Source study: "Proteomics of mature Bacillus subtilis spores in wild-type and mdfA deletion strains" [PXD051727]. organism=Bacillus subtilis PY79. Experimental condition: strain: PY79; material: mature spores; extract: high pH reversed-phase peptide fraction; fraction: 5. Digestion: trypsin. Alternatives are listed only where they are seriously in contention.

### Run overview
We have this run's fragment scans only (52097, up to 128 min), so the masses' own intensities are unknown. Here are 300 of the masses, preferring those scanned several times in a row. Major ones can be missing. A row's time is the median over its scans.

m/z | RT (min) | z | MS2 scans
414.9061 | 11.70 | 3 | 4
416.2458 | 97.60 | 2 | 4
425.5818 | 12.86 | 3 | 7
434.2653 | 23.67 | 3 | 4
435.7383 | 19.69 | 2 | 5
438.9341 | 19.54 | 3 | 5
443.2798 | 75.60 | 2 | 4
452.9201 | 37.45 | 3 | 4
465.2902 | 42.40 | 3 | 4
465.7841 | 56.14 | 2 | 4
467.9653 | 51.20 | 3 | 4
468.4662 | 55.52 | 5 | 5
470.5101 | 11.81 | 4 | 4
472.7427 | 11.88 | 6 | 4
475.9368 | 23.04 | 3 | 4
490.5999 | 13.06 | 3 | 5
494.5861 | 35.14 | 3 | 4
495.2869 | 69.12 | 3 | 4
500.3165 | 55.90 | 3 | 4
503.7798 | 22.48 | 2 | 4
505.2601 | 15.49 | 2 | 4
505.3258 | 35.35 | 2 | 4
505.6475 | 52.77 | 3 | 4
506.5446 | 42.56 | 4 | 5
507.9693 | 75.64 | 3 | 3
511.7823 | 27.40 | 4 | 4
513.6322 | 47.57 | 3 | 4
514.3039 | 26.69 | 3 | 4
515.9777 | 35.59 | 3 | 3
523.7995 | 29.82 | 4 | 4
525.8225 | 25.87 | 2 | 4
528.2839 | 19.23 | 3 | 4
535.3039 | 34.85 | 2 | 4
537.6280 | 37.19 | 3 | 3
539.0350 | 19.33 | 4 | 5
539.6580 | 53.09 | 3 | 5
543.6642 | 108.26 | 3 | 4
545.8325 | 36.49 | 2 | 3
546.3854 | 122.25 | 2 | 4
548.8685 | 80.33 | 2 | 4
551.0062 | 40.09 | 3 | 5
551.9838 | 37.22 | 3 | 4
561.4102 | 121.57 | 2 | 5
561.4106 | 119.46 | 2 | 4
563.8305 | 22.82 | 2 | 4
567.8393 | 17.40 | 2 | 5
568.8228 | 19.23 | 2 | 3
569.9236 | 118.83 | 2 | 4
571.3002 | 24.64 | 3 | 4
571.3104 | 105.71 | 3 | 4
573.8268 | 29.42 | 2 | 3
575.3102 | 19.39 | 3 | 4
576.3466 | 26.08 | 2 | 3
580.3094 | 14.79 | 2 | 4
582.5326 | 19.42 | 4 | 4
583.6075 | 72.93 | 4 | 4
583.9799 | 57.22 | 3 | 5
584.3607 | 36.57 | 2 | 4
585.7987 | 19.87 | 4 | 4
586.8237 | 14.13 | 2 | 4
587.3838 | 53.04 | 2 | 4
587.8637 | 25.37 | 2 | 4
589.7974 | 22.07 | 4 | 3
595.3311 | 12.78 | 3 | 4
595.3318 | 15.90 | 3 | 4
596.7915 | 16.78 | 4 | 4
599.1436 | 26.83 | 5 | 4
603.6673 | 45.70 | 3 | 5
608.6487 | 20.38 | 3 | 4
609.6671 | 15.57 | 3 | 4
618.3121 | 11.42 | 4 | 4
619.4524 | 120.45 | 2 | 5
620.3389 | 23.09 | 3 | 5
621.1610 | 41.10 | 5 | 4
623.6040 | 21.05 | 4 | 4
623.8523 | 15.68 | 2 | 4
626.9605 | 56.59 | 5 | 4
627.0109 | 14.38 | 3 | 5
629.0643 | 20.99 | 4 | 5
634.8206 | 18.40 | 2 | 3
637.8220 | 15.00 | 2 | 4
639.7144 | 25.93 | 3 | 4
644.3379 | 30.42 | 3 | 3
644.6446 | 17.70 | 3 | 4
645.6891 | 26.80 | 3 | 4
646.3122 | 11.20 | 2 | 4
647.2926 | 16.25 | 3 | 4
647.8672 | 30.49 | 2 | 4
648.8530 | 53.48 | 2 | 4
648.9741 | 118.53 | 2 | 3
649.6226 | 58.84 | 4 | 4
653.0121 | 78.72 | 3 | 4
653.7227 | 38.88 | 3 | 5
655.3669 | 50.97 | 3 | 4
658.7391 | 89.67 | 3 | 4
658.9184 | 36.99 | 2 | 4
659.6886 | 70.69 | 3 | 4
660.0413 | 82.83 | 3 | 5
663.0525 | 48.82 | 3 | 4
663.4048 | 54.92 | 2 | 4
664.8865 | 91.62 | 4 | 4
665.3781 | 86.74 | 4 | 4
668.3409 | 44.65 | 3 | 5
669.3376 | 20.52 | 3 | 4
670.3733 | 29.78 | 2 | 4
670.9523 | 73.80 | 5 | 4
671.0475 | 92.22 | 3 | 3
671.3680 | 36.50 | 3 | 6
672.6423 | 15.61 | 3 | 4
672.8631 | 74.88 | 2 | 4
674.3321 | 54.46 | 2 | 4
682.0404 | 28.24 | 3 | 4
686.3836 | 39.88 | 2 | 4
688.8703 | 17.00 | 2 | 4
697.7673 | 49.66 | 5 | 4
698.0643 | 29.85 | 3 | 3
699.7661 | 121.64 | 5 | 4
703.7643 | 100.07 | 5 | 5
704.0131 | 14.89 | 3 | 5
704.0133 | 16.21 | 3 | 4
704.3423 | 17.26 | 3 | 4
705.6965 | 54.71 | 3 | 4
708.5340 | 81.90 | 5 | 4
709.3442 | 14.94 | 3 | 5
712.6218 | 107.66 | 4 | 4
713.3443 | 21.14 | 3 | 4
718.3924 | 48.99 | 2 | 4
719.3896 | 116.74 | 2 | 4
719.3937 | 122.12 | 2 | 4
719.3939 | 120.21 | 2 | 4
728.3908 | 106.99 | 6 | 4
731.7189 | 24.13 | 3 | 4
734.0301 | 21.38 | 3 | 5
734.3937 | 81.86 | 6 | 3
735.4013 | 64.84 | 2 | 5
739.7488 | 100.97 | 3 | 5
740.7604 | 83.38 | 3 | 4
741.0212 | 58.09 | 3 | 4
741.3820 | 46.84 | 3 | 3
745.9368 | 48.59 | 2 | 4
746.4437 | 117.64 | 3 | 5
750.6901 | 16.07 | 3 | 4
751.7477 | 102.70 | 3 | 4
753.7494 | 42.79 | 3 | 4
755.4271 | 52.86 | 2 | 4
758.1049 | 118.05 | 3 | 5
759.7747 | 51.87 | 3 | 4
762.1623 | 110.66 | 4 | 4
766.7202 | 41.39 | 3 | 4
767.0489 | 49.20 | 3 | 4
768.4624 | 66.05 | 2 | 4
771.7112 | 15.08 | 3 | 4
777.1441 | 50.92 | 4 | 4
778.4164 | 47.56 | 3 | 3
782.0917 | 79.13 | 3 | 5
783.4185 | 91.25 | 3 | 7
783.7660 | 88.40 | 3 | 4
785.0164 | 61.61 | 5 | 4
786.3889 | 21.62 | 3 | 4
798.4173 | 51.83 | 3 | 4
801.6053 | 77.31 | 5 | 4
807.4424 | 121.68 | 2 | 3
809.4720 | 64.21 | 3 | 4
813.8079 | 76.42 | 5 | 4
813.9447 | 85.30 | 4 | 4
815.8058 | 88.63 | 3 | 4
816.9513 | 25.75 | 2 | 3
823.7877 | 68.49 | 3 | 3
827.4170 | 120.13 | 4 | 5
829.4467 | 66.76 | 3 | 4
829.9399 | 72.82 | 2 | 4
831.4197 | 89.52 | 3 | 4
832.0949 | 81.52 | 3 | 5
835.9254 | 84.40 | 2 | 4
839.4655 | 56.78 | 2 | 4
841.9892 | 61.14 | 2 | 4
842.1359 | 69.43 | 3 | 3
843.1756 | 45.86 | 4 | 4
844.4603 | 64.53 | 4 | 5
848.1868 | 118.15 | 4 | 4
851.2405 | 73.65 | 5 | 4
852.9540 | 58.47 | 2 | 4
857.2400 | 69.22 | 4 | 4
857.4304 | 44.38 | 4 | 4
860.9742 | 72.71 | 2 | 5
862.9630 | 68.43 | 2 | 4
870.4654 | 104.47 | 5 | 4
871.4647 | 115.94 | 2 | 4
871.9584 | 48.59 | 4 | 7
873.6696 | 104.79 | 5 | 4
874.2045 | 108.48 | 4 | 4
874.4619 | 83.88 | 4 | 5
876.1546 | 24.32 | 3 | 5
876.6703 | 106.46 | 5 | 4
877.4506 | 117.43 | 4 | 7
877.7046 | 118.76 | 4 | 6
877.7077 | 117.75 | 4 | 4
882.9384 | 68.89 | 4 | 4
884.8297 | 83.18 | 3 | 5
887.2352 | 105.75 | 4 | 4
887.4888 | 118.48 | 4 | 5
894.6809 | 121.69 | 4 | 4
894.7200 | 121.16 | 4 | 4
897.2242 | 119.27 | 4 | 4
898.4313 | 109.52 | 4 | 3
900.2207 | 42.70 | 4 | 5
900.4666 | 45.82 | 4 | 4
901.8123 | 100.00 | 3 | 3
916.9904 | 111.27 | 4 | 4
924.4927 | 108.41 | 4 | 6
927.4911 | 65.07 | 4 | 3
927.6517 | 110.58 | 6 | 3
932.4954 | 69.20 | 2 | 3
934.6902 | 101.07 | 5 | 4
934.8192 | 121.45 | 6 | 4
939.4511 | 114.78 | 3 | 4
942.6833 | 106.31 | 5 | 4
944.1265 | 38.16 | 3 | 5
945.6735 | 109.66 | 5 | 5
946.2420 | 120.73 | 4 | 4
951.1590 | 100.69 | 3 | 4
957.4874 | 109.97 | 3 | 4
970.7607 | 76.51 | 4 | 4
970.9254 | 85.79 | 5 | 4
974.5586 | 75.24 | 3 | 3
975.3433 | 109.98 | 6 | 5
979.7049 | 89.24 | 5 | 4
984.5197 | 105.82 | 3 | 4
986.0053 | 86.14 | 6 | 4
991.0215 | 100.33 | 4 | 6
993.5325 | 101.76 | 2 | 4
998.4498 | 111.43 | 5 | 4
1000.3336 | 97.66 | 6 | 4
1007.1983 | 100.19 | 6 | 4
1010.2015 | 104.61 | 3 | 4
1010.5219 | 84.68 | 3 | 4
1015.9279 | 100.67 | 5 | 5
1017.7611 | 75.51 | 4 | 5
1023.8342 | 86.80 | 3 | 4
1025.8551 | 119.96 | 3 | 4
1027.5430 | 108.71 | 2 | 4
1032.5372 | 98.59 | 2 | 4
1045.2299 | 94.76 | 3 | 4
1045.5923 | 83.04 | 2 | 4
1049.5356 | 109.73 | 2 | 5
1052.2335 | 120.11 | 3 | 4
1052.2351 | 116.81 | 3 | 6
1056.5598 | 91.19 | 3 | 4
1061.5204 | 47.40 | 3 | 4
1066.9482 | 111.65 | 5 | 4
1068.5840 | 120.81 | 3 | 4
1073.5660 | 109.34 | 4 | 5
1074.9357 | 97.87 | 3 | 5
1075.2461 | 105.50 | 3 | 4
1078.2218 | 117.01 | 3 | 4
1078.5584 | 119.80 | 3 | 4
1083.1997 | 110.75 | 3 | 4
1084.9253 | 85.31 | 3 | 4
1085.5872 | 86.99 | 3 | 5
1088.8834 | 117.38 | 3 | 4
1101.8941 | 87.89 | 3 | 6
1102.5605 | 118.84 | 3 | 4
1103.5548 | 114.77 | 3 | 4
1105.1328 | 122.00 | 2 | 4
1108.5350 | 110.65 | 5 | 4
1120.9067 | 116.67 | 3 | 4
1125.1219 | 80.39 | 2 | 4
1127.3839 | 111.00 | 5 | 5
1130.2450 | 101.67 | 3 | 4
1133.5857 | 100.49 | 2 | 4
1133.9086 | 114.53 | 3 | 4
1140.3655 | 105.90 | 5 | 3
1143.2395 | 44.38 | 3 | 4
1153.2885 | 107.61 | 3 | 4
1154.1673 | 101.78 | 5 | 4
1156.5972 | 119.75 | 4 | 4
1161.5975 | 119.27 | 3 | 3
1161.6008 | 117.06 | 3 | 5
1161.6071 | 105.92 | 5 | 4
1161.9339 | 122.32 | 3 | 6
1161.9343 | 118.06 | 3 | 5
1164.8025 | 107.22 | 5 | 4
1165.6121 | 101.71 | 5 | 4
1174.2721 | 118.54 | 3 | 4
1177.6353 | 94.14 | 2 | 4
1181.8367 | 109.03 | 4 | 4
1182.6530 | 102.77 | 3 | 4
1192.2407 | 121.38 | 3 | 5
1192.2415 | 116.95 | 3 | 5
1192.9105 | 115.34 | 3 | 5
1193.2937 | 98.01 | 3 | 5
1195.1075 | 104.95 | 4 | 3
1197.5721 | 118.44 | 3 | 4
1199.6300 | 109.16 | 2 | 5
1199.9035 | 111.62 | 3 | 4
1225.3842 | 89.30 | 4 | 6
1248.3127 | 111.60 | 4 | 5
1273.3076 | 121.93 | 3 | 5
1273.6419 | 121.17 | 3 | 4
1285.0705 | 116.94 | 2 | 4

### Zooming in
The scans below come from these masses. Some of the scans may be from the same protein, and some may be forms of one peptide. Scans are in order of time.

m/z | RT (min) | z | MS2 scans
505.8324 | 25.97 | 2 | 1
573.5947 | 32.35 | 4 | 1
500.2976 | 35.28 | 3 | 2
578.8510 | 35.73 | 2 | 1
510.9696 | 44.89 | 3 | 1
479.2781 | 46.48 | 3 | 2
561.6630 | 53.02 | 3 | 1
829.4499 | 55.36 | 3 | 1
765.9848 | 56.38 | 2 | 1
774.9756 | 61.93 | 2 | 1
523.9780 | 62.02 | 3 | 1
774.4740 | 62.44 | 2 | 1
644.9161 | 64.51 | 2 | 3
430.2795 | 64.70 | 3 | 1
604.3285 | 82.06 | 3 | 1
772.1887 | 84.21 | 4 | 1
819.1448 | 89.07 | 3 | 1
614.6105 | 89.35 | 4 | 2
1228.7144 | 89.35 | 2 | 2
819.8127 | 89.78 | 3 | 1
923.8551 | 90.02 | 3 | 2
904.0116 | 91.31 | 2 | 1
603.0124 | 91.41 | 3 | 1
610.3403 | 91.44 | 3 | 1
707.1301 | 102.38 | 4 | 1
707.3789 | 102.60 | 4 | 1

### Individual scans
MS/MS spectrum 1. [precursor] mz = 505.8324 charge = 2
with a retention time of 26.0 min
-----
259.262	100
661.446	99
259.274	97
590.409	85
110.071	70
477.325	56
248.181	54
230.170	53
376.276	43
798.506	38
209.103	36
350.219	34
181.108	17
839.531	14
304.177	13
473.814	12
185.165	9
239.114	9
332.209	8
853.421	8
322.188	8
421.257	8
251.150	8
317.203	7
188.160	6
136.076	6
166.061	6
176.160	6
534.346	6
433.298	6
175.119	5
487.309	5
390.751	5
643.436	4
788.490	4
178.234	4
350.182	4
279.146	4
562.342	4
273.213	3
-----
Labelled peaks: immonium H = 110.071 | HA-CO internal = 181.108 | a2 = 185.165 | HA internal = 209.103 | cleaved tag = 230.170 | IH internal = 251.150 | IHA internal = 322.188 | b3-H2O = 332.209 | b3 = 350.219 | y1 = 376.276 | y5-H2O++ = 390.751 | b4 = 421.257 | y2 = 477.325 | b5 = 534.346 | y3 = 590.409 | y4-H2O = 643.436 | y4 = 661.446 | y5 = 798.506
Best match: VIHALTK[TMT6plex] [confident, 98%]
Source protein: Transaldolase (tal, P19669)

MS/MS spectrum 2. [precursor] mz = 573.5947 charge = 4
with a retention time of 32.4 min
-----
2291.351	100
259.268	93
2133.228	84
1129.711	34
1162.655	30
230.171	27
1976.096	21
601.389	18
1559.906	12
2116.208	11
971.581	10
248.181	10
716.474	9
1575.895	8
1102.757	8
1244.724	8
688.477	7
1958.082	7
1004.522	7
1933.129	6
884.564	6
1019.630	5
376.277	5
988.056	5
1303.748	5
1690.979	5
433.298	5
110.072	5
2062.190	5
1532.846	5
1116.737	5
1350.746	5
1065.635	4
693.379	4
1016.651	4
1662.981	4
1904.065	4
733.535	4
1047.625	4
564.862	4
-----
Labelled peaks: cleaved tag = 230.171 | y1 = 376.277 | y2 = 433.298 | y4 = 601.389 | a2 = 688.477 | b2 = 716.474 | b4 = 884.564 | a5 = 1019.630 | b5 = 1047.625 | y7 = 1129.711 | b6 = 1162.655 | y11 = 1575.895 | a9 = 1662.981 | b9 = 1690.979 | prec = 2291.351
Best match: [TMT6plex]-EK[TMT6plex]PAYN[Deamidated]GNK[TMT6plex]PAGK[TMT6plex] [confident, 99%]
Source protein: Cell division protein SepF (sepF, O31728)

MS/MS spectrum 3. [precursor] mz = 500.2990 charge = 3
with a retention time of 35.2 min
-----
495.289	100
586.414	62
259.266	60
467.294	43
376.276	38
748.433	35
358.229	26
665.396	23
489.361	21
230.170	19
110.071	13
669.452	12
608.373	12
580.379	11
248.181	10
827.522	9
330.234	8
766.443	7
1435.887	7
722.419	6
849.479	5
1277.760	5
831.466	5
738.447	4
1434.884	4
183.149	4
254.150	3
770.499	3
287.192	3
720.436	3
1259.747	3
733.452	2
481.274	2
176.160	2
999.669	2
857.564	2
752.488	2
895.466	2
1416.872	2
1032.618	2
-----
Labelled peaks: immonium H = 110.071 | cleaved tag = 230.170 | b1 = 287.192 | a2 = 330.234 | b2 = 358.229 | y1 = 376.276 | a3 = 467.294 | y2 = 489.361 | b3 = 495.289 | a4 = 580.379 | y3 = 586.414 | b4 = 608.373 | b5 = 665.396 | y4-CH4SO = 669.452 | y4 = 733.452 | a6 = 738.447 | b6-H2O = 748.433 | b6 = 766.443 | y5-CH4SO = 770.499 | y6-CH4SO = 827.522 | b7-CH4SO = 849.479 | b7-H2O = 895.466
Best match: [TMT6plex]-GAHIGTM[Oxidation]PLK[TMT6plex] [confident, 99%]
Source protein: Transaldolase (tal, P19669)

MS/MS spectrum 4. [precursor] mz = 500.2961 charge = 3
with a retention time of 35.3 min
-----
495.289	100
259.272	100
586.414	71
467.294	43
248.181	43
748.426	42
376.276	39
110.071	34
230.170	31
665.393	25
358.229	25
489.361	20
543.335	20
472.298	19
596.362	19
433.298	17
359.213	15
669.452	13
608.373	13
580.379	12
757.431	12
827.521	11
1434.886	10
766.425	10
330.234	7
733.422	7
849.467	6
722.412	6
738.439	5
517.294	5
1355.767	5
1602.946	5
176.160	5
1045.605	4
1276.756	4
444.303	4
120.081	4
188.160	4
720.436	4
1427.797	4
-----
Same precursor as scan 3 and at about the same time. Shared peaks include scan 3's b2, b3, b4, b5, y1, y2 and y3.
Labelled peaks: immonium H = 110.071 | cleaved tag = 230.170 | a2 = 330.234 | b2 = 358.229 | y1 = 376.276 | a3 = 467.294 | y2 = 489.361 | b3 = 495.289 | a4 = 580.379 | y3 = 586.414 | b4 = 608.373 | b5 = 665.393 | y4-CH4SO = 669.452 | b6-H2O = 748.426 | y6-CH4SO = 827.521
Best match: [TMT6plex]-GAHIGTM[Oxidation]PLK[TMT6plex] [fairly confident, 90%]
Source protein: Transaldolase (tal, P19669)

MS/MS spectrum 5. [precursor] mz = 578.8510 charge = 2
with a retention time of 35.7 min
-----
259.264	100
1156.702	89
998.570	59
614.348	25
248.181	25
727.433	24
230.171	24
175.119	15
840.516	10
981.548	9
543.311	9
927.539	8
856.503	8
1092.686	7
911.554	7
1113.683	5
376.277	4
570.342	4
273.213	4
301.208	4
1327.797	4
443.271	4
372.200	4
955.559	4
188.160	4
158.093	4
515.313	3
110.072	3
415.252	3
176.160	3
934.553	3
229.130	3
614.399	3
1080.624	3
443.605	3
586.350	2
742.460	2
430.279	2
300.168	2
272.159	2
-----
Labelled peaks: y1-NH3 = 158.093 | y1 = 175.119 | y2-NH3 = 229.130 | cleaved tag = 230.171 | a1 = 273.213 | y3-NH3 = 300.168 | b1 = 301.208 | b2 = 415.252 | y4 = 430.279 | a3 = 515.313 | b3 = 543.311 | prec-NH3++ = 570.342 | a4 = 586.350 | b4 = 614.348 | y6 = 614.399 | b5 = 727.433 | y7 = 742.460 | b6 = 840.516 | y8 = 856.503 | b7 = 911.554 | prec = 1156.702
Best match: [TMT6plex]-ANQALLAAR [confident, 99%]
Source protein: Transaldolase (tal, P19669)

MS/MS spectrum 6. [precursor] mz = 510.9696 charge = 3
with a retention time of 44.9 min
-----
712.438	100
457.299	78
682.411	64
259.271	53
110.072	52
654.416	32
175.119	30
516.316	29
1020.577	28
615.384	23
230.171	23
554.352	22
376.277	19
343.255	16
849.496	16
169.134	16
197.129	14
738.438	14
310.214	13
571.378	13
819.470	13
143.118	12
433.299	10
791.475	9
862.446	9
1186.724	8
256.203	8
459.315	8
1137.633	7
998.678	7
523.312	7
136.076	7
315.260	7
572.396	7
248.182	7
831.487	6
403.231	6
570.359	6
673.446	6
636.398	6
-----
Labelled peaks: immonium H = 110.072 | PV-CO internal = 169.134 | y1 = 175.119 | PV internal = 197.129 | cleaved tag = 230.171 | PVL internal = 310.214 | a1 = 315.260 | b1 = 343.255 | y3 = 403.231 | b2 = 457.299 | y4 = 516.316 | b3 = 554.352 | y5 = 615.384 | a4 = 654.416 | b4 = 682.411 | y6 = 712.438 | a5 = 791.475 | b5 = 819.470 | y7-H2O = 831.487 | y7 = 849.496
Best match: [TMT6plex]-INPQHPVLIDR [confident, 99%]
Source protein: Carbamoyl phosphate synthase pyrimidine-specific large chain (pyrAB, P25994)

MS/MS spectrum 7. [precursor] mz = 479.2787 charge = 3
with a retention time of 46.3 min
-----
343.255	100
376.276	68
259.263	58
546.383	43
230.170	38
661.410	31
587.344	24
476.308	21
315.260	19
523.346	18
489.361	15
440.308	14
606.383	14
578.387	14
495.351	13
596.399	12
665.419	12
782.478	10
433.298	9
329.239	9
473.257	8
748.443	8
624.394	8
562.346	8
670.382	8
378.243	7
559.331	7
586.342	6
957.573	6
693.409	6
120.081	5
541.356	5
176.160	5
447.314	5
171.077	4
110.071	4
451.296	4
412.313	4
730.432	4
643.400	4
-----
Labelled peaks: cleaved tag = 230.170 | a1 = 315.260 | b1 = 343.255 | y1 = 376.276 | a2 = 412.313 | b2 = 440.308 | y2 = 489.361 | b3-CH4SO = 523.346 | y3 = 546.383 | b3 = 587.344 | b4-CH4SO = 624.394 | y4-H2O = 643.400 | y4 = 661.410 | b4-H2O = 670.382 | y5-H2O = 730.432 | y5 = 748.443
Best match: [TMT6plex]-IPM[Oxidation]TSDGLK[TMT6plex] [confident, 99%]
Source protein: Transaldolase (tal, P19669)

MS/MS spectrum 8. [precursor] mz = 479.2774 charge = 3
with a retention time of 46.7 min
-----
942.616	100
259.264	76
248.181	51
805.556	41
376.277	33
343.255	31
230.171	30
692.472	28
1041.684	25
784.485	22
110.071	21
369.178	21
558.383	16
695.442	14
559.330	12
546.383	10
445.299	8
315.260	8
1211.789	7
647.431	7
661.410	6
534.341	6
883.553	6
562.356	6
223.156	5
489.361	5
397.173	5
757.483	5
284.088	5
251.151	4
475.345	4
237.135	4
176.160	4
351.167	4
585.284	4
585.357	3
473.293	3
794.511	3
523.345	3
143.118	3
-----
Same precursor as scan 7 and at about the same time. Shared peaks include that scan's b1, y1, y2, y3 and y4.
Labelled peaks: cleaved tag = 230.171 | a1 = 315.260 | b1 = 343.255 | y1 = 376.277 | y2 = 489.361 | b3-CH4SO = 523.345 | y3 = 546.383 | y4 = 661.410
Best match: [TMT6plex]-IPM[Oxidation]TSDGLK[TMT6plex] [fairly confident, 90%]
Source protein: Transaldolase (tal, P19669)

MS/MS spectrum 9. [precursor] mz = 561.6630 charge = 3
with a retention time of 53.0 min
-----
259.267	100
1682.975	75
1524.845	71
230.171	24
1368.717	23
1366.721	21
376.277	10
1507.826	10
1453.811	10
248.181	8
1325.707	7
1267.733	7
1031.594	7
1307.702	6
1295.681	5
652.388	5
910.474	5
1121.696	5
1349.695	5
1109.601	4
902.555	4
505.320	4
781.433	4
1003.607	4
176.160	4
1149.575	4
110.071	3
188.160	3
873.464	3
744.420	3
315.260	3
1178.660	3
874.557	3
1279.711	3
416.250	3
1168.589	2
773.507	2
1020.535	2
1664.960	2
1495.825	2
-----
Labelled peaks: cleaved tag = 230.171 | y1 = 376.277 | b1 = 416.250 | y2 = 505.320 | y3 = 652.388 | b2 = 773.507 | y4 = 781.433 | a3 = 874.557 | b3 = 902.555 | y5 = 910.474 | a4 = 1003.607 | b4 = 1031.594 | b5 = 1178.660 | y6 = 1267.733 | a6 = 1279.711 | b6 = 1307.702 | prec = 1682.975
Best match: [TMT6plex]-WK[TMT6plex]EEFEK[TMT6plex] [fairly confident, 90%]
Source protein: Uncharacterized protein YdeI (ydeI, P96666)

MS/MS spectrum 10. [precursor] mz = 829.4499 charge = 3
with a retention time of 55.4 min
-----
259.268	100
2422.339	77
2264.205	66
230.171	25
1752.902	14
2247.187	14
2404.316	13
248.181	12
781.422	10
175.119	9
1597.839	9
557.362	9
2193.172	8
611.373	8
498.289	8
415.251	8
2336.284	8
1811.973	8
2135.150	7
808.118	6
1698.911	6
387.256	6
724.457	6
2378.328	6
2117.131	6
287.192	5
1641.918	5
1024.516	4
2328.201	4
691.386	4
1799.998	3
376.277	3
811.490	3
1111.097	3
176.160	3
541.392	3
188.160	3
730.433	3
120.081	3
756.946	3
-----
Labelled peaks: immonium F = 120.081 | y1 = 175.119 | cleaved tag = 230.171 | b1 = 287.192 | a2 = 387.256 | b2 = 415.251 | b3-CH4SO = 498.289 | b4-CH4SO = 611.373 | y10++ = 691.386 | b5-CH4SO = 724.457 | y7 = 781.422 | prec-CH4SO+++ = 808.118 | y9 = 1024.516 | y12 = 1597.839 | b11-CH4SO = 1641.918 | b13-CH4SO = 1799.998 | y14 = 1811.973 | b16-CH4SO = 2135.150
Best match: [TMT6plex]-GQM[Oxidation]ILTSEK[TMT6plex]NEGTTFSIR [fairly confident, 90%]
Source protein: Sensor histidine kinase MalK (malK, O05250)

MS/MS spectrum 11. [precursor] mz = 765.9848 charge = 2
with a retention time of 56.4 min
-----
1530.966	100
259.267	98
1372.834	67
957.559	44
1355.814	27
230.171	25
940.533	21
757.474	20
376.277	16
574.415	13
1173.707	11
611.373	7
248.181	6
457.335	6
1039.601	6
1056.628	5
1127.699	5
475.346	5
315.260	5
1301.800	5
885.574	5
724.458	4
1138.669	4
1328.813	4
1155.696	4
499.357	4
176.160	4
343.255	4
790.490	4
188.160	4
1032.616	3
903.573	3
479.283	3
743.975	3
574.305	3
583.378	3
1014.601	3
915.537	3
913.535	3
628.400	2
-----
Labelled peaks: cleaved tag = 230.171 | a1 = 315.260 | b1 = 343.255 | y1 = 376.277 | y2-H2O = 457.335 | y2 = 475.346 | b6++ = 479.283 | b2 = 499.357 | y3 = 574.415 | b3-NH3 = 611.373 | b3 = 628.400 | b4-NH3 = 724.458 | prec-NH3++ = 757.474 | y5 = 790.490 | y6 = 903.573 | b6-NH3 = 940.533 | b6 = 957.559 | y7-H2O = 1014.601 | y7 = 1032.616 | b7-NH3 = 1039.601 | b7 = 1056.628 | a8 = 1127.699 | b8-NH3 = 1138.669 | b8 = 1155.696 | prec = 1530.966
Best match: [TMT6plex]-LREITDVVK[TMT6plex] [confident, 99%]
Source protein: Transaldolase (tal, P19669)

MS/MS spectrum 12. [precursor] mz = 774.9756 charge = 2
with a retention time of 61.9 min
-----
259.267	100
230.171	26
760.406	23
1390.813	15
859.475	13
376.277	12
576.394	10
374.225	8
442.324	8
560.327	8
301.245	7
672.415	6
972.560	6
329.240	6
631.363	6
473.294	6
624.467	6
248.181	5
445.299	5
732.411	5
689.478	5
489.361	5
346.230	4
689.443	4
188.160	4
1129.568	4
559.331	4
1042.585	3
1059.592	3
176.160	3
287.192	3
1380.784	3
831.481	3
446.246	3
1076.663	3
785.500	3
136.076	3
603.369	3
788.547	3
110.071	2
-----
Labelled peaks: cleaved tag = 230.171 | b1 = 287.192 | a2 = 346.230 | b2 = 374.225 | y1 = 376.277 | a3 = 445.299 | b3 = 473.294 | y2 = 489.361 | b4 = 560.327 | y3 = 576.394 | a5 = 603.369 | b5 = 631.363 | y4 = 689.478 | a6 = 732.411 | b6 = 760.406 | y5 = 788.547 | a7 = 831.481 | b7 = 859.475 | b8 = 972.560 | b9 = 1059.592
Best match: [TMT6plex]-GSVSAEVISLK[TMT6plex] via the M+1 peak [confident, 99%]
Source protein: Transaldolase (tal, P19669)

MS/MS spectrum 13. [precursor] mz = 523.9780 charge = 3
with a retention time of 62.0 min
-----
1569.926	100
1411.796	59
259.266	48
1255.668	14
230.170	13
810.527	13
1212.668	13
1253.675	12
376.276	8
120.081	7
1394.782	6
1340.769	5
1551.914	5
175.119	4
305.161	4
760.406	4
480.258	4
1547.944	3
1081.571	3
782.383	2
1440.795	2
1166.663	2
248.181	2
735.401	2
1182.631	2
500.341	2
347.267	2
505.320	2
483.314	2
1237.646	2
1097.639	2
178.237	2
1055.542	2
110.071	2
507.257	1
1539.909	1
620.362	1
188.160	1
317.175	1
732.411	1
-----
Labelled peaks: cleaved tag = 230.170 | y1 = 376.276 | b6 = 782.383 | b9 = 1081.571 | y8 = 1097.639 | prec = 1569.926
Best match: [TMT6plex]-GSVSAEVISLK[TMT6plex], carrying a sodium ion in place of a proton (+21.982 Da) at an undetermined site [doubtful, 30%]
Source protein: Transaldolase (tal, P19669), if the peptide is right

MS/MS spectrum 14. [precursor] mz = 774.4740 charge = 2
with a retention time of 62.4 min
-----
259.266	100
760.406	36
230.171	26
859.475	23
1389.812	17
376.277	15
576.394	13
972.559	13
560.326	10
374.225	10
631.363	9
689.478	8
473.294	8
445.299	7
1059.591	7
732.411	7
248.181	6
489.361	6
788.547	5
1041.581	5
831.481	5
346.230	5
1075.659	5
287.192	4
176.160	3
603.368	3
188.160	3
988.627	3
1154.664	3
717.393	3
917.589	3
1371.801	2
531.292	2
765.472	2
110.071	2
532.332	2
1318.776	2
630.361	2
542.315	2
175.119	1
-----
Labelled peaks: cleaved tag = 230.171 | b1 = 287.192 | a2 = 346.230 | b2 = 374.225 | y1 = 376.277 | a3 = 445.299 | b3 = 473.294 | y2 = 489.361 | a4 = 532.332 | b4-H2O = 542.315 | b4 = 560.326 | y3 = 576.394 | a5 = 603.368 | b5 = 631.363 | y4 = 689.478 | a6 = 732.411 | b6 = 760.406 | prec-H2O++ = 765.472 | y5 = 788.547 | a7 = 831.481 | b7 = 859.475 | y6 = 917.589 | b8 = 972.559 | y7 = 988.627 | b9-H2O = 1041.581 | b9 = 1059.591 | y8 = 1075.659 | b10-H2O = 1154.664
Best match: [TMT6plex]-GSVSAEVISLK[TMT6plex] [confident, 99%]
Source protein: Transaldolase (tal, P19669)

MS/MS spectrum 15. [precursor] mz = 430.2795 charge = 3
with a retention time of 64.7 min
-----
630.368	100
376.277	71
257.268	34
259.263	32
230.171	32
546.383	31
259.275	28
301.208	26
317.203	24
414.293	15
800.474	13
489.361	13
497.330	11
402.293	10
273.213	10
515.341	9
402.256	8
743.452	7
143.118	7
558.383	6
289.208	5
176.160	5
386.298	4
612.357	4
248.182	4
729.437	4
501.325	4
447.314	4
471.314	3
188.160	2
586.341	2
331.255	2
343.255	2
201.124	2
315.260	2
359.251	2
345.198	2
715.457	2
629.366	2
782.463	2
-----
Labelled peaks: cleaved tag = 230.171 | a1 = 273.213 | b1 = 301.208 | y1-NH3 = 359.251 | y1 = 376.277 | a2 = 386.298 | b2 = 414.293 | y2 = 489.361 | b3-H2O = 497.330 | b3 = 515.341 | y3 = 546.383 | b4-H2O = 612.357 | b4 = 630.368 | a5 = 715.457 | b5 = 743.452 | b6-H2O = 782.463 | b6 = 800.474
Best match: [TMT6plex]-ALTDLGIK[TMT6plex] [confident, 99%]
Source protein: Transaldolase (tal, P19669)

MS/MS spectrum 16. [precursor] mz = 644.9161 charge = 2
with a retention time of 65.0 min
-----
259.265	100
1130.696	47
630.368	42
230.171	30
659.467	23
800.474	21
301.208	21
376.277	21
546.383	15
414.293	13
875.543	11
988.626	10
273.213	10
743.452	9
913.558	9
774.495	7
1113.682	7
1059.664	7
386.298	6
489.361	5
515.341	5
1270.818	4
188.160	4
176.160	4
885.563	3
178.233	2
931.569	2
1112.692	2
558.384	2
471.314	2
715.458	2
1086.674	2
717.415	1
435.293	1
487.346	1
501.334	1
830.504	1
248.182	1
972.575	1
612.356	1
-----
Same neutral mass as scan 15, at another charge and at about the same time. The peaks in common include that scan's b2, b3, b4, b5, b6, y1, y2 and y3.
Labelled peaks: cleaved tag = 230.171 | a1 = 273.213 | b1 = 301.208 | y1 = 376.277 | a2 = 386.298 | b2 = 414.293 | a3 = 487.346 | y2 = 489.361 | b3 = 515.341 | y3 = 546.383 | b4-H2O = 612.356 | b4 = 630.368 | y4 = 659.467 | a5 = 715.458 | b5 = 743.452 | y5 = 774.495 | b6 = 800.474 | y6 = 875.543 | a7 = 885.563 | b7 = 913.558 | y7 = 988.626
Best match: [TMT6plex]-ALTDLGIK[TMT6plex] [confident, 99%]
Source protein: Transaldolase (tal, P19669)

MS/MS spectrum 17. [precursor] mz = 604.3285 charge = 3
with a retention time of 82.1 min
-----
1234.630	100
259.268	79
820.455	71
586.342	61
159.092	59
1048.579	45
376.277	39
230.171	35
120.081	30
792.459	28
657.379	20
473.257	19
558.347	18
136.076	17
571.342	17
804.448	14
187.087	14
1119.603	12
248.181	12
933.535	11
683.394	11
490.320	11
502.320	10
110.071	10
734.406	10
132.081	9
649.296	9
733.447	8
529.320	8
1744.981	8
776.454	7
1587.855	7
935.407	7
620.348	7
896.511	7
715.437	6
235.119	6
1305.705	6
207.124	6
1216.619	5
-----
Labelled peaks: immonium F = 120.081 | immonium W = 159.092 | cleaved tag = 230.171 | y1 = 376.277 | y2 = 490.320 | b3 = 529.320 | b4 = 657.379 | a5 = 776.454 | b5 = 804.448
Best match: [TMT6plex]-GIEQFLADW[Dioxidation]NK[TMT6plex] [leaning, 65%]
Source protein: Transaldolase (tal, P19669), if the peptide is right

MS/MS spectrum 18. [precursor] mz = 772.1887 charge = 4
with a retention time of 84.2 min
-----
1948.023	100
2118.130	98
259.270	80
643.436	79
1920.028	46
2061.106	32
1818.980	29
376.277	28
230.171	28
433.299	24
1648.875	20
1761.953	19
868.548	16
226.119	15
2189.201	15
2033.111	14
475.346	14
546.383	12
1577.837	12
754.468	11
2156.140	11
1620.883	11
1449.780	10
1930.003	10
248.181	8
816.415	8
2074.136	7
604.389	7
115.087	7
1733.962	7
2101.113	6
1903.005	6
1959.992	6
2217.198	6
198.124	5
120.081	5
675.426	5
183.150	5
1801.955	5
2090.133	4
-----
Labelled peaks: immonium F = 120.081 | PQ-CO internal = 198.124 | PQ internal = 226.119 | cleaved tag = 230.171 | y1 = 376.277 | y2 = 433.299 | y3 = 546.383 | y4 = 643.436 | b5 = 816.415 | y6 = 868.548 | b8 = 1449.780 | b9 = 1577.837 | a10 = 1620.883 | b10 = 1648.875 | a11 = 1733.962 | b11 = 1761.953 | b12-NH3 = 1801.955 | b12 = 1818.980 | a13 = 1920.028 | b13-H2O = 1930.003 | b13 = 1948.023 | a14 = 2033.111 | b14 = 2061.106 | a15 = 2090.133 | b15-NH3 = 2101.113 | b15 = 2118.130 | a16 = 2189.201 | b16 = 2217.198
Best match: [TMT6plex]-AEDRDK[TMT6plex]FEQALGELGVPQPLGK[TMT6plex] via the M+1 peak [confident, 99%]
Source protein: Carbamoyl phosphate synthase pyrimidine-specific large chain (pyrAB, P25994)

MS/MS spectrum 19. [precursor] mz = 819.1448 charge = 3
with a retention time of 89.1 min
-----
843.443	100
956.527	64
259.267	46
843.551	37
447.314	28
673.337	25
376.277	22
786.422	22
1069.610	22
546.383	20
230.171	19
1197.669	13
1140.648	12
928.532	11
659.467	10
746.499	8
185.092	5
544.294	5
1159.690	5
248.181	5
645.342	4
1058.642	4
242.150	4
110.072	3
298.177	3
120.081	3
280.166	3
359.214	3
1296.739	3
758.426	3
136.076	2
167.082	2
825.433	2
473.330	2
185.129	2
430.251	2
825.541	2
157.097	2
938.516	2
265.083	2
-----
Labelled peaks: GV internal = 157.097 | PS-H2O internal = 167.082 | PS internal = 185.092 | LA internal = 185.129 | cleaved tag = 230.171 | LAG internal = 242.150 | PSL-H2O internal = 280.166 | PSL internal = 298.177 | b1 = 359.214 | y1 = 376.277 | b2 = 430.251 | y2 = 447.314 | b3 = 544.294 | y3 = 546.383 | a4 = 645.342 | y4 = 659.467 | b4 = 673.337 | y5 = 746.499 | a5 = 758.426 | b5 = 786.422 | b6-H2O = 825.433 | y6-H2O = 825.541 | b6 = 843.443 | y6 = 843.551 | a7 = 928.532 | b7-H2O = 938.516 | b7 = 956.527 | y8 = 1058.642 | b8 = 1069.610 | b9 = 1140.648 | y9 = 1159.690 | b10 = 1197.669 | b11 = 1296.739
Best match: [TMT6plex]-EANELGILAGVTTNPSLVAK[TMT6plex] [confident, 99%]
Source protein: Transaldolase (tal, P19669)

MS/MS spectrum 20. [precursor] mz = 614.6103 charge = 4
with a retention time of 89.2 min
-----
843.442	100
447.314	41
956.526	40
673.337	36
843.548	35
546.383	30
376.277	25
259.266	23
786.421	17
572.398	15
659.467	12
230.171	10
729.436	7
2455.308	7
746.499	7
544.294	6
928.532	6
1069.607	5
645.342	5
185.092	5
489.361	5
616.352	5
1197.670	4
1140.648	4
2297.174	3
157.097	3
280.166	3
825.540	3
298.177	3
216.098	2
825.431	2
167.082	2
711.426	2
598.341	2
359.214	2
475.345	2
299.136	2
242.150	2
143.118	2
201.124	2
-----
Same neutral mass as scan 19, in a different charge state and at about the same time. The peaks in common include scan 19's b9, b10, y1, y2, y3, y4, y5 and y6.
Labelled peaks: GV internal = 157.097 | PS-H2O internal = 167.082 | PS internal = 185.092 | VT internal = 201.124 | TN internal = 216.098 | cleaved tag = 230.171 | LAG internal = 242.150 | PSL-H2O internal = 280.166 | PSL internal = 298.177 | NPS internal = 299.136 | b1 = 359.214 | y1 = 376.277 | y2 = 447.314 | b3 = 544.294 | y3 = 546.383 | a4 = 645.342 | y4 = 659.467 | b4 = 673.337 | y5 = 746.499 | b5 = 786.421 | b6-H2O = 825.431 | y6-H2O = 825.540 | b6 = 843.442 | y6 = 843.548 | a7 = 928.532 | b7 = 956.526 | b8 = 1069.607 | b9 = 1140.648 | b10 = 1197.670
Best match: [TMT6plex]-EANELGILAGVTTNPSLVAK[TMT6plex] [confident, 99%]
Source protein: Transaldolase (tal, P19669)

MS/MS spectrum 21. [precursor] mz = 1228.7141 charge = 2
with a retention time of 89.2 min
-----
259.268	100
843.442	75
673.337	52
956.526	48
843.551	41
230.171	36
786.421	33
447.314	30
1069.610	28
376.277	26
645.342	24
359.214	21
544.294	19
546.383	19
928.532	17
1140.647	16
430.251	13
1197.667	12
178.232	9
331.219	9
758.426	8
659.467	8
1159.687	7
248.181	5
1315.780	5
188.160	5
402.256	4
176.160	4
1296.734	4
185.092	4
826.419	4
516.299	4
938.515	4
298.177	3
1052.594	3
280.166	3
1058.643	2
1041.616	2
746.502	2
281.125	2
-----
Labelled peaks: PS internal = 185.092 | cleaved tag = 230.171 | PSL-H2O internal = 280.166 | PSL internal = 298.177 | a1 = 331.219 | b1 = 359.214 | y1 = 376.277 | a2 = 402.256 | b2 = 430.251 | y2 = 447.314 | a3 = 516.299 | b3 = 544.294 | y3 = 546.383 | a4 = 645.342 | y4 = 659.467 | b4 = 673.337 | y5 = 746.502 | a5 = 758.426 | b5 = 786.421 | b6-NH3 = 826.419 | b6 = 843.442 | y6 = 843.551 | a7 = 928.532 | b7-H2O = 938.515 | b7 = 956.526 | y8-NH3 = 1041.616 | b8-NH3 = 1052.594 | y8 = 1058.643 | b8 = 1069.610 | b9 = 1140.647 | y9 = 1159.687 | b10 = 1197.667 | b11 = 1296.734 | y11 = 1315.780
Best match: [TMT6plex]-EANELGILAGVTTNPSLVAK[TMT6plex] via the M+1 peak [confident, 99%]
Source protein: Transaldolase (tal, P19669)

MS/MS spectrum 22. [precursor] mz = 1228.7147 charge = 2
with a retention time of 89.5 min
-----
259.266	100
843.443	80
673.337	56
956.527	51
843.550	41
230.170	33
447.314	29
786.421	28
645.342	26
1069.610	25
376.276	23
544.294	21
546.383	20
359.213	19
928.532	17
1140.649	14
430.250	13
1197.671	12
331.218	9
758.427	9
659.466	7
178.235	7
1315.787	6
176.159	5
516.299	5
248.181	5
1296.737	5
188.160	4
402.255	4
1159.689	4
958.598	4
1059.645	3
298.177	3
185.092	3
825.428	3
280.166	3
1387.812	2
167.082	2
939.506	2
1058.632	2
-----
Labelled peaks: PS-H2O internal = 167.082 | PS internal = 185.092 | cleaved tag = 230.170 | PSL-H2O internal = 280.166 | PSL internal = 298.177 | a1 = 331.218 | b1 = 359.213 | y1 = 376.276 | a2 = 402.255 | b2 = 430.250 | y2 = 447.314 | a3 = 516.299 | b3 = 544.294 | y3 = 546.383 | a4 = 645.342 | y4 = 659.466 | b4 = 673.337 | a5 = 758.427 | b5 = 786.421 | b6-H2O = 825.428 | b6 = 843.443 | y6 = 843.550 | a7 = 928.532 | b7-NH3 = 939.506 | b7 = 956.527 | b8 = 1069.610 | b9 = 1140.649 | y9 = 1159.689 | b10 = 1197.671 | b11 = 1296.737 | y11 = 1315.787
Best match: [TMT6plex]-EANELGILAGVTTNPSLVAK[TMT6plex] via the M+1 peak [confident, 99%]
Source protein: Transaldolase (tal, P19669)

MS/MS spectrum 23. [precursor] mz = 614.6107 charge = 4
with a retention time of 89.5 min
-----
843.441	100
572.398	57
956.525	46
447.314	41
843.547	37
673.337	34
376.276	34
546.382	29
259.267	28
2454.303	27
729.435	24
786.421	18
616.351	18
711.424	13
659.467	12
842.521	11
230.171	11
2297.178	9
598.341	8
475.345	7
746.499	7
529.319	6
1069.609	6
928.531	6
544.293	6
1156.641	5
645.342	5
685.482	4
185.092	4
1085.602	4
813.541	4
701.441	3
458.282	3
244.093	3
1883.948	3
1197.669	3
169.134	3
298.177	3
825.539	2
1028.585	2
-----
The same neutral mass as scan 19, in a different charge state and at about the same time. Recurring here: that scan's b8, b10, y1, y2, y3, y4, y5 and y6.
Labelled peaks: PS internal = 185.092 | cleaved tag = 230.171 | NE internal = 244.093 | PSL internal = 298.177 | y1 = 376.276 | y2 = 447.314 | b3 = 544.293 | y3 = 546.382 | a4 = 645.342 | y4 = 659.467 | b4 = 673.337 | y5 = 746.499 | b5 = 786.421 | y6-H2O = 825.539 | b6 = 843.441 | y6 = 843.547 | a7 = 928.531 | b7 = 956.525 | b8 = 1069.609 | b10 = 1197.669
Best match: [TMT6plex]-EANELGILAGVTTNPSLVAK[TMT6plex] [confident, 99%]
Source protein: Transaldolase (tal, P19669)

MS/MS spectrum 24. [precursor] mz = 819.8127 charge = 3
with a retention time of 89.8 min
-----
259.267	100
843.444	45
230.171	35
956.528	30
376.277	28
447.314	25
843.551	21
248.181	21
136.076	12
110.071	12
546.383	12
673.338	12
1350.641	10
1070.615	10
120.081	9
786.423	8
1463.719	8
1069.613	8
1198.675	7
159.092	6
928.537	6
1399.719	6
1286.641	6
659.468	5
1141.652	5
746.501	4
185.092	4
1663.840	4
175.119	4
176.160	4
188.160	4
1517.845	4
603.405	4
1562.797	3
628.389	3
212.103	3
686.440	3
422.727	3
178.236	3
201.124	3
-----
Labelled peaks: cleaved tag = 230.171 | y1 = 376.277 | y2 = 447.314 | y3 = 546.383 | y4 = 659.468 | b4 = 673.338 | y5 = 746.501 | b5 = 786.423 | b6 = 843.444 | y6 = 843.551 | a7 = 928.537 | b7 = 956.528 | b8 = 1069.613 | b8 isotope = 1070.615
Best match: [TMT6plex]-EANELGILAGVTTNPSLVAK[TMT6plex] via the M+2 peak [confident, 98%]
Source protein: Transaldolase (tal, P19669)

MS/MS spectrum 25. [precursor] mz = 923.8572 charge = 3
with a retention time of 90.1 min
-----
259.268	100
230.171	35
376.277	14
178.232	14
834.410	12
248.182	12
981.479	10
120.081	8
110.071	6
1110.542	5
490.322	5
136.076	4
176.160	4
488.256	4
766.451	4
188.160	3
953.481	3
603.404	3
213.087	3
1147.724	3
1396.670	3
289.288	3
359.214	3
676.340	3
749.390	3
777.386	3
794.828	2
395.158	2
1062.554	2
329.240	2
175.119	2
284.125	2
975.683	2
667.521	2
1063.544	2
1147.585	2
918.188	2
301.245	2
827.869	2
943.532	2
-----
Labelled peaks: no assignments
Best match: no confident match

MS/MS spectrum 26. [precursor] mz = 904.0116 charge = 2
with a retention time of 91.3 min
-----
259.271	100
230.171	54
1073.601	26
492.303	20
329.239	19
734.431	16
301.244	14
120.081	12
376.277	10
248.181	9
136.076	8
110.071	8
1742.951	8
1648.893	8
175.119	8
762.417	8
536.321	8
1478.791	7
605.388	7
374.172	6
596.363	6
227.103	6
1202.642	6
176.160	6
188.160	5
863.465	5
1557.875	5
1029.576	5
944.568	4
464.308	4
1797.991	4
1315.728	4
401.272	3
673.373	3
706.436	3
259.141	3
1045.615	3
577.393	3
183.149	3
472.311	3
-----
Labelled peaks: immonium F = 120.081 | immonium Y = 136.076 | y1 = 175.119 | EP internal = 227.103 | cleaved tag = 230.171 | y2-NH3 = 259.141 | a1 = 301.244 | b1 = 329.239 | PEF internal = 374.172 | a2 = 464.308 | b2 = 492.303 | y4 = 536.321 | a3 = 577.393 | b3 = 605.388 | a4 = 706.436 | b4 = 734.431 | y6 = 762.417 | y7 = 863.465 | b6 = 944.568 | b7 = 1045.615 | y9 = 1073.601 | y10 = 1202.642 | y11 = 1315.728 | y12 = 1478.791
Best match: [TMT6plex]-VYIEPLTPEFLTR [confident, 99%]
Source protein: Carbamoyl phosphate synthase pyrimidine-specific large chain (pyrAB, P25994)

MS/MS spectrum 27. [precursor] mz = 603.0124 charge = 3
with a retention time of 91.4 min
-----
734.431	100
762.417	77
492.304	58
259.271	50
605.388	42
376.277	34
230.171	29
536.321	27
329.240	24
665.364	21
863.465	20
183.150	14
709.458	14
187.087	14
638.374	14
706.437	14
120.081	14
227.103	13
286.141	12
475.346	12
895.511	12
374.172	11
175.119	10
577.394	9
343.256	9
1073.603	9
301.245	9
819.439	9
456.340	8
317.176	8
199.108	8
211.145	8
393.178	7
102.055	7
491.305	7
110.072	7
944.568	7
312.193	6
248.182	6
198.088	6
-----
The same neutral mass as scan 26, at another charge and at about the same time. Recurring here: scan 26's b3, b4, b6, y1, y4, y6, y7 and y9.
Labelled peaks: immonium E = 102.055 | immonium F = 120.081 | y1 = 175.119 | PL-CO internal = 183.150 | TP internal = 199.108 | PL internal = 211.145 | EP internal = 227.103 | cleaved tag = 230.171 | a1 = 301.245 | PLT internal = 312.193 | b1 = 329.240 | PEF internal = 374.172 | b2 = 492.304 | y4 = 536.321 | a3 = 577.394 | b3 = 605.388 | y5 = 665.364 | a4 = 706.437 | b4 = 734.431 | y6 = 762.417 | y7 = 863.465 | b6 = 944.568 | y9 = 1073.603
Best match: [TMT6plex]-VYIEPLTPEFLTR [confident, 99%]
Source protein: Carbamoyl phosphate synthase pyrimidine-specific large chain (pyrAB, P25994)

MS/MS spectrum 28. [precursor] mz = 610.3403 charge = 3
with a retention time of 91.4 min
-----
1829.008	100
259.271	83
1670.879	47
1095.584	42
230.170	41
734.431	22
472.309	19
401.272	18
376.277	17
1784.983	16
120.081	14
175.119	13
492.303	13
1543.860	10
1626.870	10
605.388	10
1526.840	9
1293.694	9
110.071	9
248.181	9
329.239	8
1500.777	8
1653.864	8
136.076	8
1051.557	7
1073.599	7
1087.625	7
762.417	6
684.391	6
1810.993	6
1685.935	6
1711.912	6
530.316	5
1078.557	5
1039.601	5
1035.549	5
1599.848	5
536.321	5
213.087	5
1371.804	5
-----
Relative to scan 27, the neutral mass is about 21.98 Da heavier. Shared peaks include scan 27's b1, b2, b3, b4, y1 and y4. Shifted by that mass: scan 27's y9 to 1095.584.
Labelled peaks: immonium F = 120.081 | immonium Y = 136.076 | y1 = 175.119 | cleaved tag = 230.170 | b1 = 329.239 | b2 = 492.303 | y4 = 536.321 | b3 = 605.388 | b4 = 734.431 | y9-NH3 = 1078.557 | y9 = 1095.584 | b9 = 1293.694 | y12 = 1500.777 | prec = 1829.008
Best match: [TMT6plex]-VYIEPLTPEFLTR with a sodium ion in place of a proton (+21.982 Da) (unlocalised) [fairly confident, 90%]
Source protein: Carbamoyl phosphate synthase pyrimidine-specific large chain (pyrAB, P25994)

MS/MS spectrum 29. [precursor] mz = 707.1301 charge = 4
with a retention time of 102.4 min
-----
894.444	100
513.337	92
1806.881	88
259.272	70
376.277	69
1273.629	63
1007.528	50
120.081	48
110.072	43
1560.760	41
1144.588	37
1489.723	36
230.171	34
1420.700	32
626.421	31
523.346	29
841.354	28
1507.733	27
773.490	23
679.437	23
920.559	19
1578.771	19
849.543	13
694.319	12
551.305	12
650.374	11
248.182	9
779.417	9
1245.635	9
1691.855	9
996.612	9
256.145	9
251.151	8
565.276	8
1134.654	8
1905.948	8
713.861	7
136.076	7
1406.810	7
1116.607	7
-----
Labelled peaks: immonium H = 110.072 | immonium F = 120.081 | immonium Y = 136.076 | cleaved tag = 230.171 | LH internal = 251.151 | y1 = 376.277 | y2 = 513.337 | b3 = 551.305 | y3 = 626.421 | b4 = 650.374 | y4 = 773.490 | b5 = 779.417 | b6 = 894.444 | y5 = 920.559 | b7 = 1007.528 | y7 = 1134.654 | b8 = 1144.588 | a9 = 1245.635 | b9 = 1273.629 | b10 = 1420.700 | b11-H2O = 1489.723 | b11 = 1507.733 | b12-H2O = 1560.760 | b12 = 1578.771 | b13 = 1691.855 | b14 = 1806.881 | b15 = 1905.948
Best match: [TMT6plex]-GYTVEDLHEFSAIDVFFLHK[TMT6plex] [confident, 99%]
Source protein: Carbamoyl phosphate synthase pyrimidine-specific large chain (pyrAB, P25994)

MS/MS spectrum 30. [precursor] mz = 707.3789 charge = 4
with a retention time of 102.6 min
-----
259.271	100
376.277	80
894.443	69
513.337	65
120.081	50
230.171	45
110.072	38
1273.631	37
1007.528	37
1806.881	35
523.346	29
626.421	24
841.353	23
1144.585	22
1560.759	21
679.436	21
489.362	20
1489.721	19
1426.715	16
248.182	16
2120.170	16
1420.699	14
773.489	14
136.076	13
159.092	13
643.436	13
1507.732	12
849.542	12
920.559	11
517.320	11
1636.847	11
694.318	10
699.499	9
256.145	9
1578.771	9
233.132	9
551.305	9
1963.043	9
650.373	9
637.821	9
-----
Labelled peaks: immonium H = 110.072 | immonium F = 120.081 | immonium Y = 136.076 | cleaved tag = 230.171 | y1 = 376.277 | y2 = 513.337 | b3 = 551.305 | y3 = 626.421 | b4 = 650.373 | y4 = 773.489 | b6 = 894.443 | y5 = 920.559 | b7 = 1007.528 | b8 = 1144.585 | b9 = 1273.631 | b10 = 1420.699 | b11-H2O = 1489.721 | b11 = 1507.732 | b12-H2O = 1560.759 | b12 = 1578.771 | b14 = 1806.881
Best match: [TMT6plex]-GYTVEDLHEFSAIDVFFLHK[TMT6plex] via the M+1 peak [confident, 99%]
Source protein: Carbamoyl phosphate synthase pyrimidine-specific large chain (pyrAB, P25994)

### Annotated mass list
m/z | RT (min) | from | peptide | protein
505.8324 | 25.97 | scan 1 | VIHALTK[TMT6plex] | tal
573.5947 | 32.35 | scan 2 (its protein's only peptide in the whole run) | [TMT6plex]-EK[TMT6plex]PAYN[Deamidated]GNK[TMT6plex]PAGK[TMT6plex] | sepF (rests on one peptide)
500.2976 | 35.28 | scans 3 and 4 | [TMT6plex]-GAHIGTM[Oxidation]PLK[TMT6plex] | tal
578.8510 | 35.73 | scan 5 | [TMT6plex]-ANQALLAAR | tal
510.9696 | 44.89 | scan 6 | [TMT6plex]-INPQHPVLIDR | pyrAB
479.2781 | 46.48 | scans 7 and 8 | [TMT6plex]-IPM[Oxidation]TSDGLK[TMT6plex] | tal
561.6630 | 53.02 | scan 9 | [TMT6plex]-WK[TMT6plex]EEFEK[TMT6plex] | ydeI
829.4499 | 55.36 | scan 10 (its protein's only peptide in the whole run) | [TMT6plex]-GQM[Oxidation]ILTSEK[TMT6plex]NEGTTFSIR | malK (rests on one peptide)
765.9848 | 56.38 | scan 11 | [TMT6plex]-LREITDVVK[TMT6plex] | tal
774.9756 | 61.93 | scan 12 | [TMT6plex]-GSVSAEVISLK[TMT6plex] via the M+1 peak | tal
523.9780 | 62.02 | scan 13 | [TMT6plex]-GSVSAEVISLK[TMT6plex] with a sodium ion in place of a proton (+21.982 Da); the site is not settled (only a guess) | tal, if the peptide is right
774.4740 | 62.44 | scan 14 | [TMT6plex]-GSVSAEVISLK[TMT6plex] | tal
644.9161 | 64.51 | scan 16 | [TMT6plex]-ALTDLGIK[TMT6plex] | tal
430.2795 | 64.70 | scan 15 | [TMT6plex]-ALTDLGIK[TMT6plex] | tal
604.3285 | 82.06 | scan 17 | [TMT6plex]-GIEQFLADW[Dioxidation]NK[TMT6plex] (uncertain) | tal, if the peptide is right
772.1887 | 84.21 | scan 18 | [TMT6plex]-AEDRDK[TMT6plex]FEQALGELGVPQPLGK[TMT6plex] via the M+1 peak | pyrAB
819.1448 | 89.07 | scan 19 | [TMT6plex]-EANELGILAGVTTNPSLVAK[TMT6plex] | tal
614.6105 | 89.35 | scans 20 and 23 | [TMT6plex]-EANELGILAGVTTNPSLVAK[TMT6plex] | tal
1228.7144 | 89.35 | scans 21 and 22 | [TMT6plex]-EANELGILAGVTTNPSLVAK[TMT6plex] via the M+1 peak | tal
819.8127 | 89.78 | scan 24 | [TMT6plex]-EANELGILAGVTTNPSLVAK[TMT6plex] via the M+2 peak | tal
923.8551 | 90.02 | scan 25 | unknown | -
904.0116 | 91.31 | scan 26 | [TMT6plex]-VYIEPLTPEFLTR | pyrAB
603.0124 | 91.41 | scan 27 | [TMT6plex]-VYIEPLTPEFLTR | pyrAB
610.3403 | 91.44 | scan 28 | [TMT6plex]-VYIEPLTPEFLTR with a sodium ion in place of a proton (+21.982 Da); the site is not settled | pyrAB
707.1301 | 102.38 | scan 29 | [TMT6plex]-GYTVEDLHEFSAIDVFFLHK[TMT6plex] | pyrAB
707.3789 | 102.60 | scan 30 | [TMT6plex]-GYTVEDLHEFSAIDVFFLHK[TMT6plex] via the M+1 peak | pyrAB

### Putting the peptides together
- Scans 1, 3, 4, 5, 7, 8, 11, 12, 14, 15, 16, 19, 20, 21, 22, 23 and 24: 8 peptides of Transaldolase (tal, P19669). These scans cover residues 15-34, 44-63, 85-93, 97-104, 113-121 and 179-195 of its 212 residues. Scans 13 and 17 may belong here too.
- Scans 6, 18, 26, 27, 28, 29 and 30: 4 peptides of Carbamoyl phosphate synthase pyrimidine-specific large chain (pyrAB, P25994). These scans cover residues 64-76, 442-461, 664-685 and 736-746 of its 1071 residues.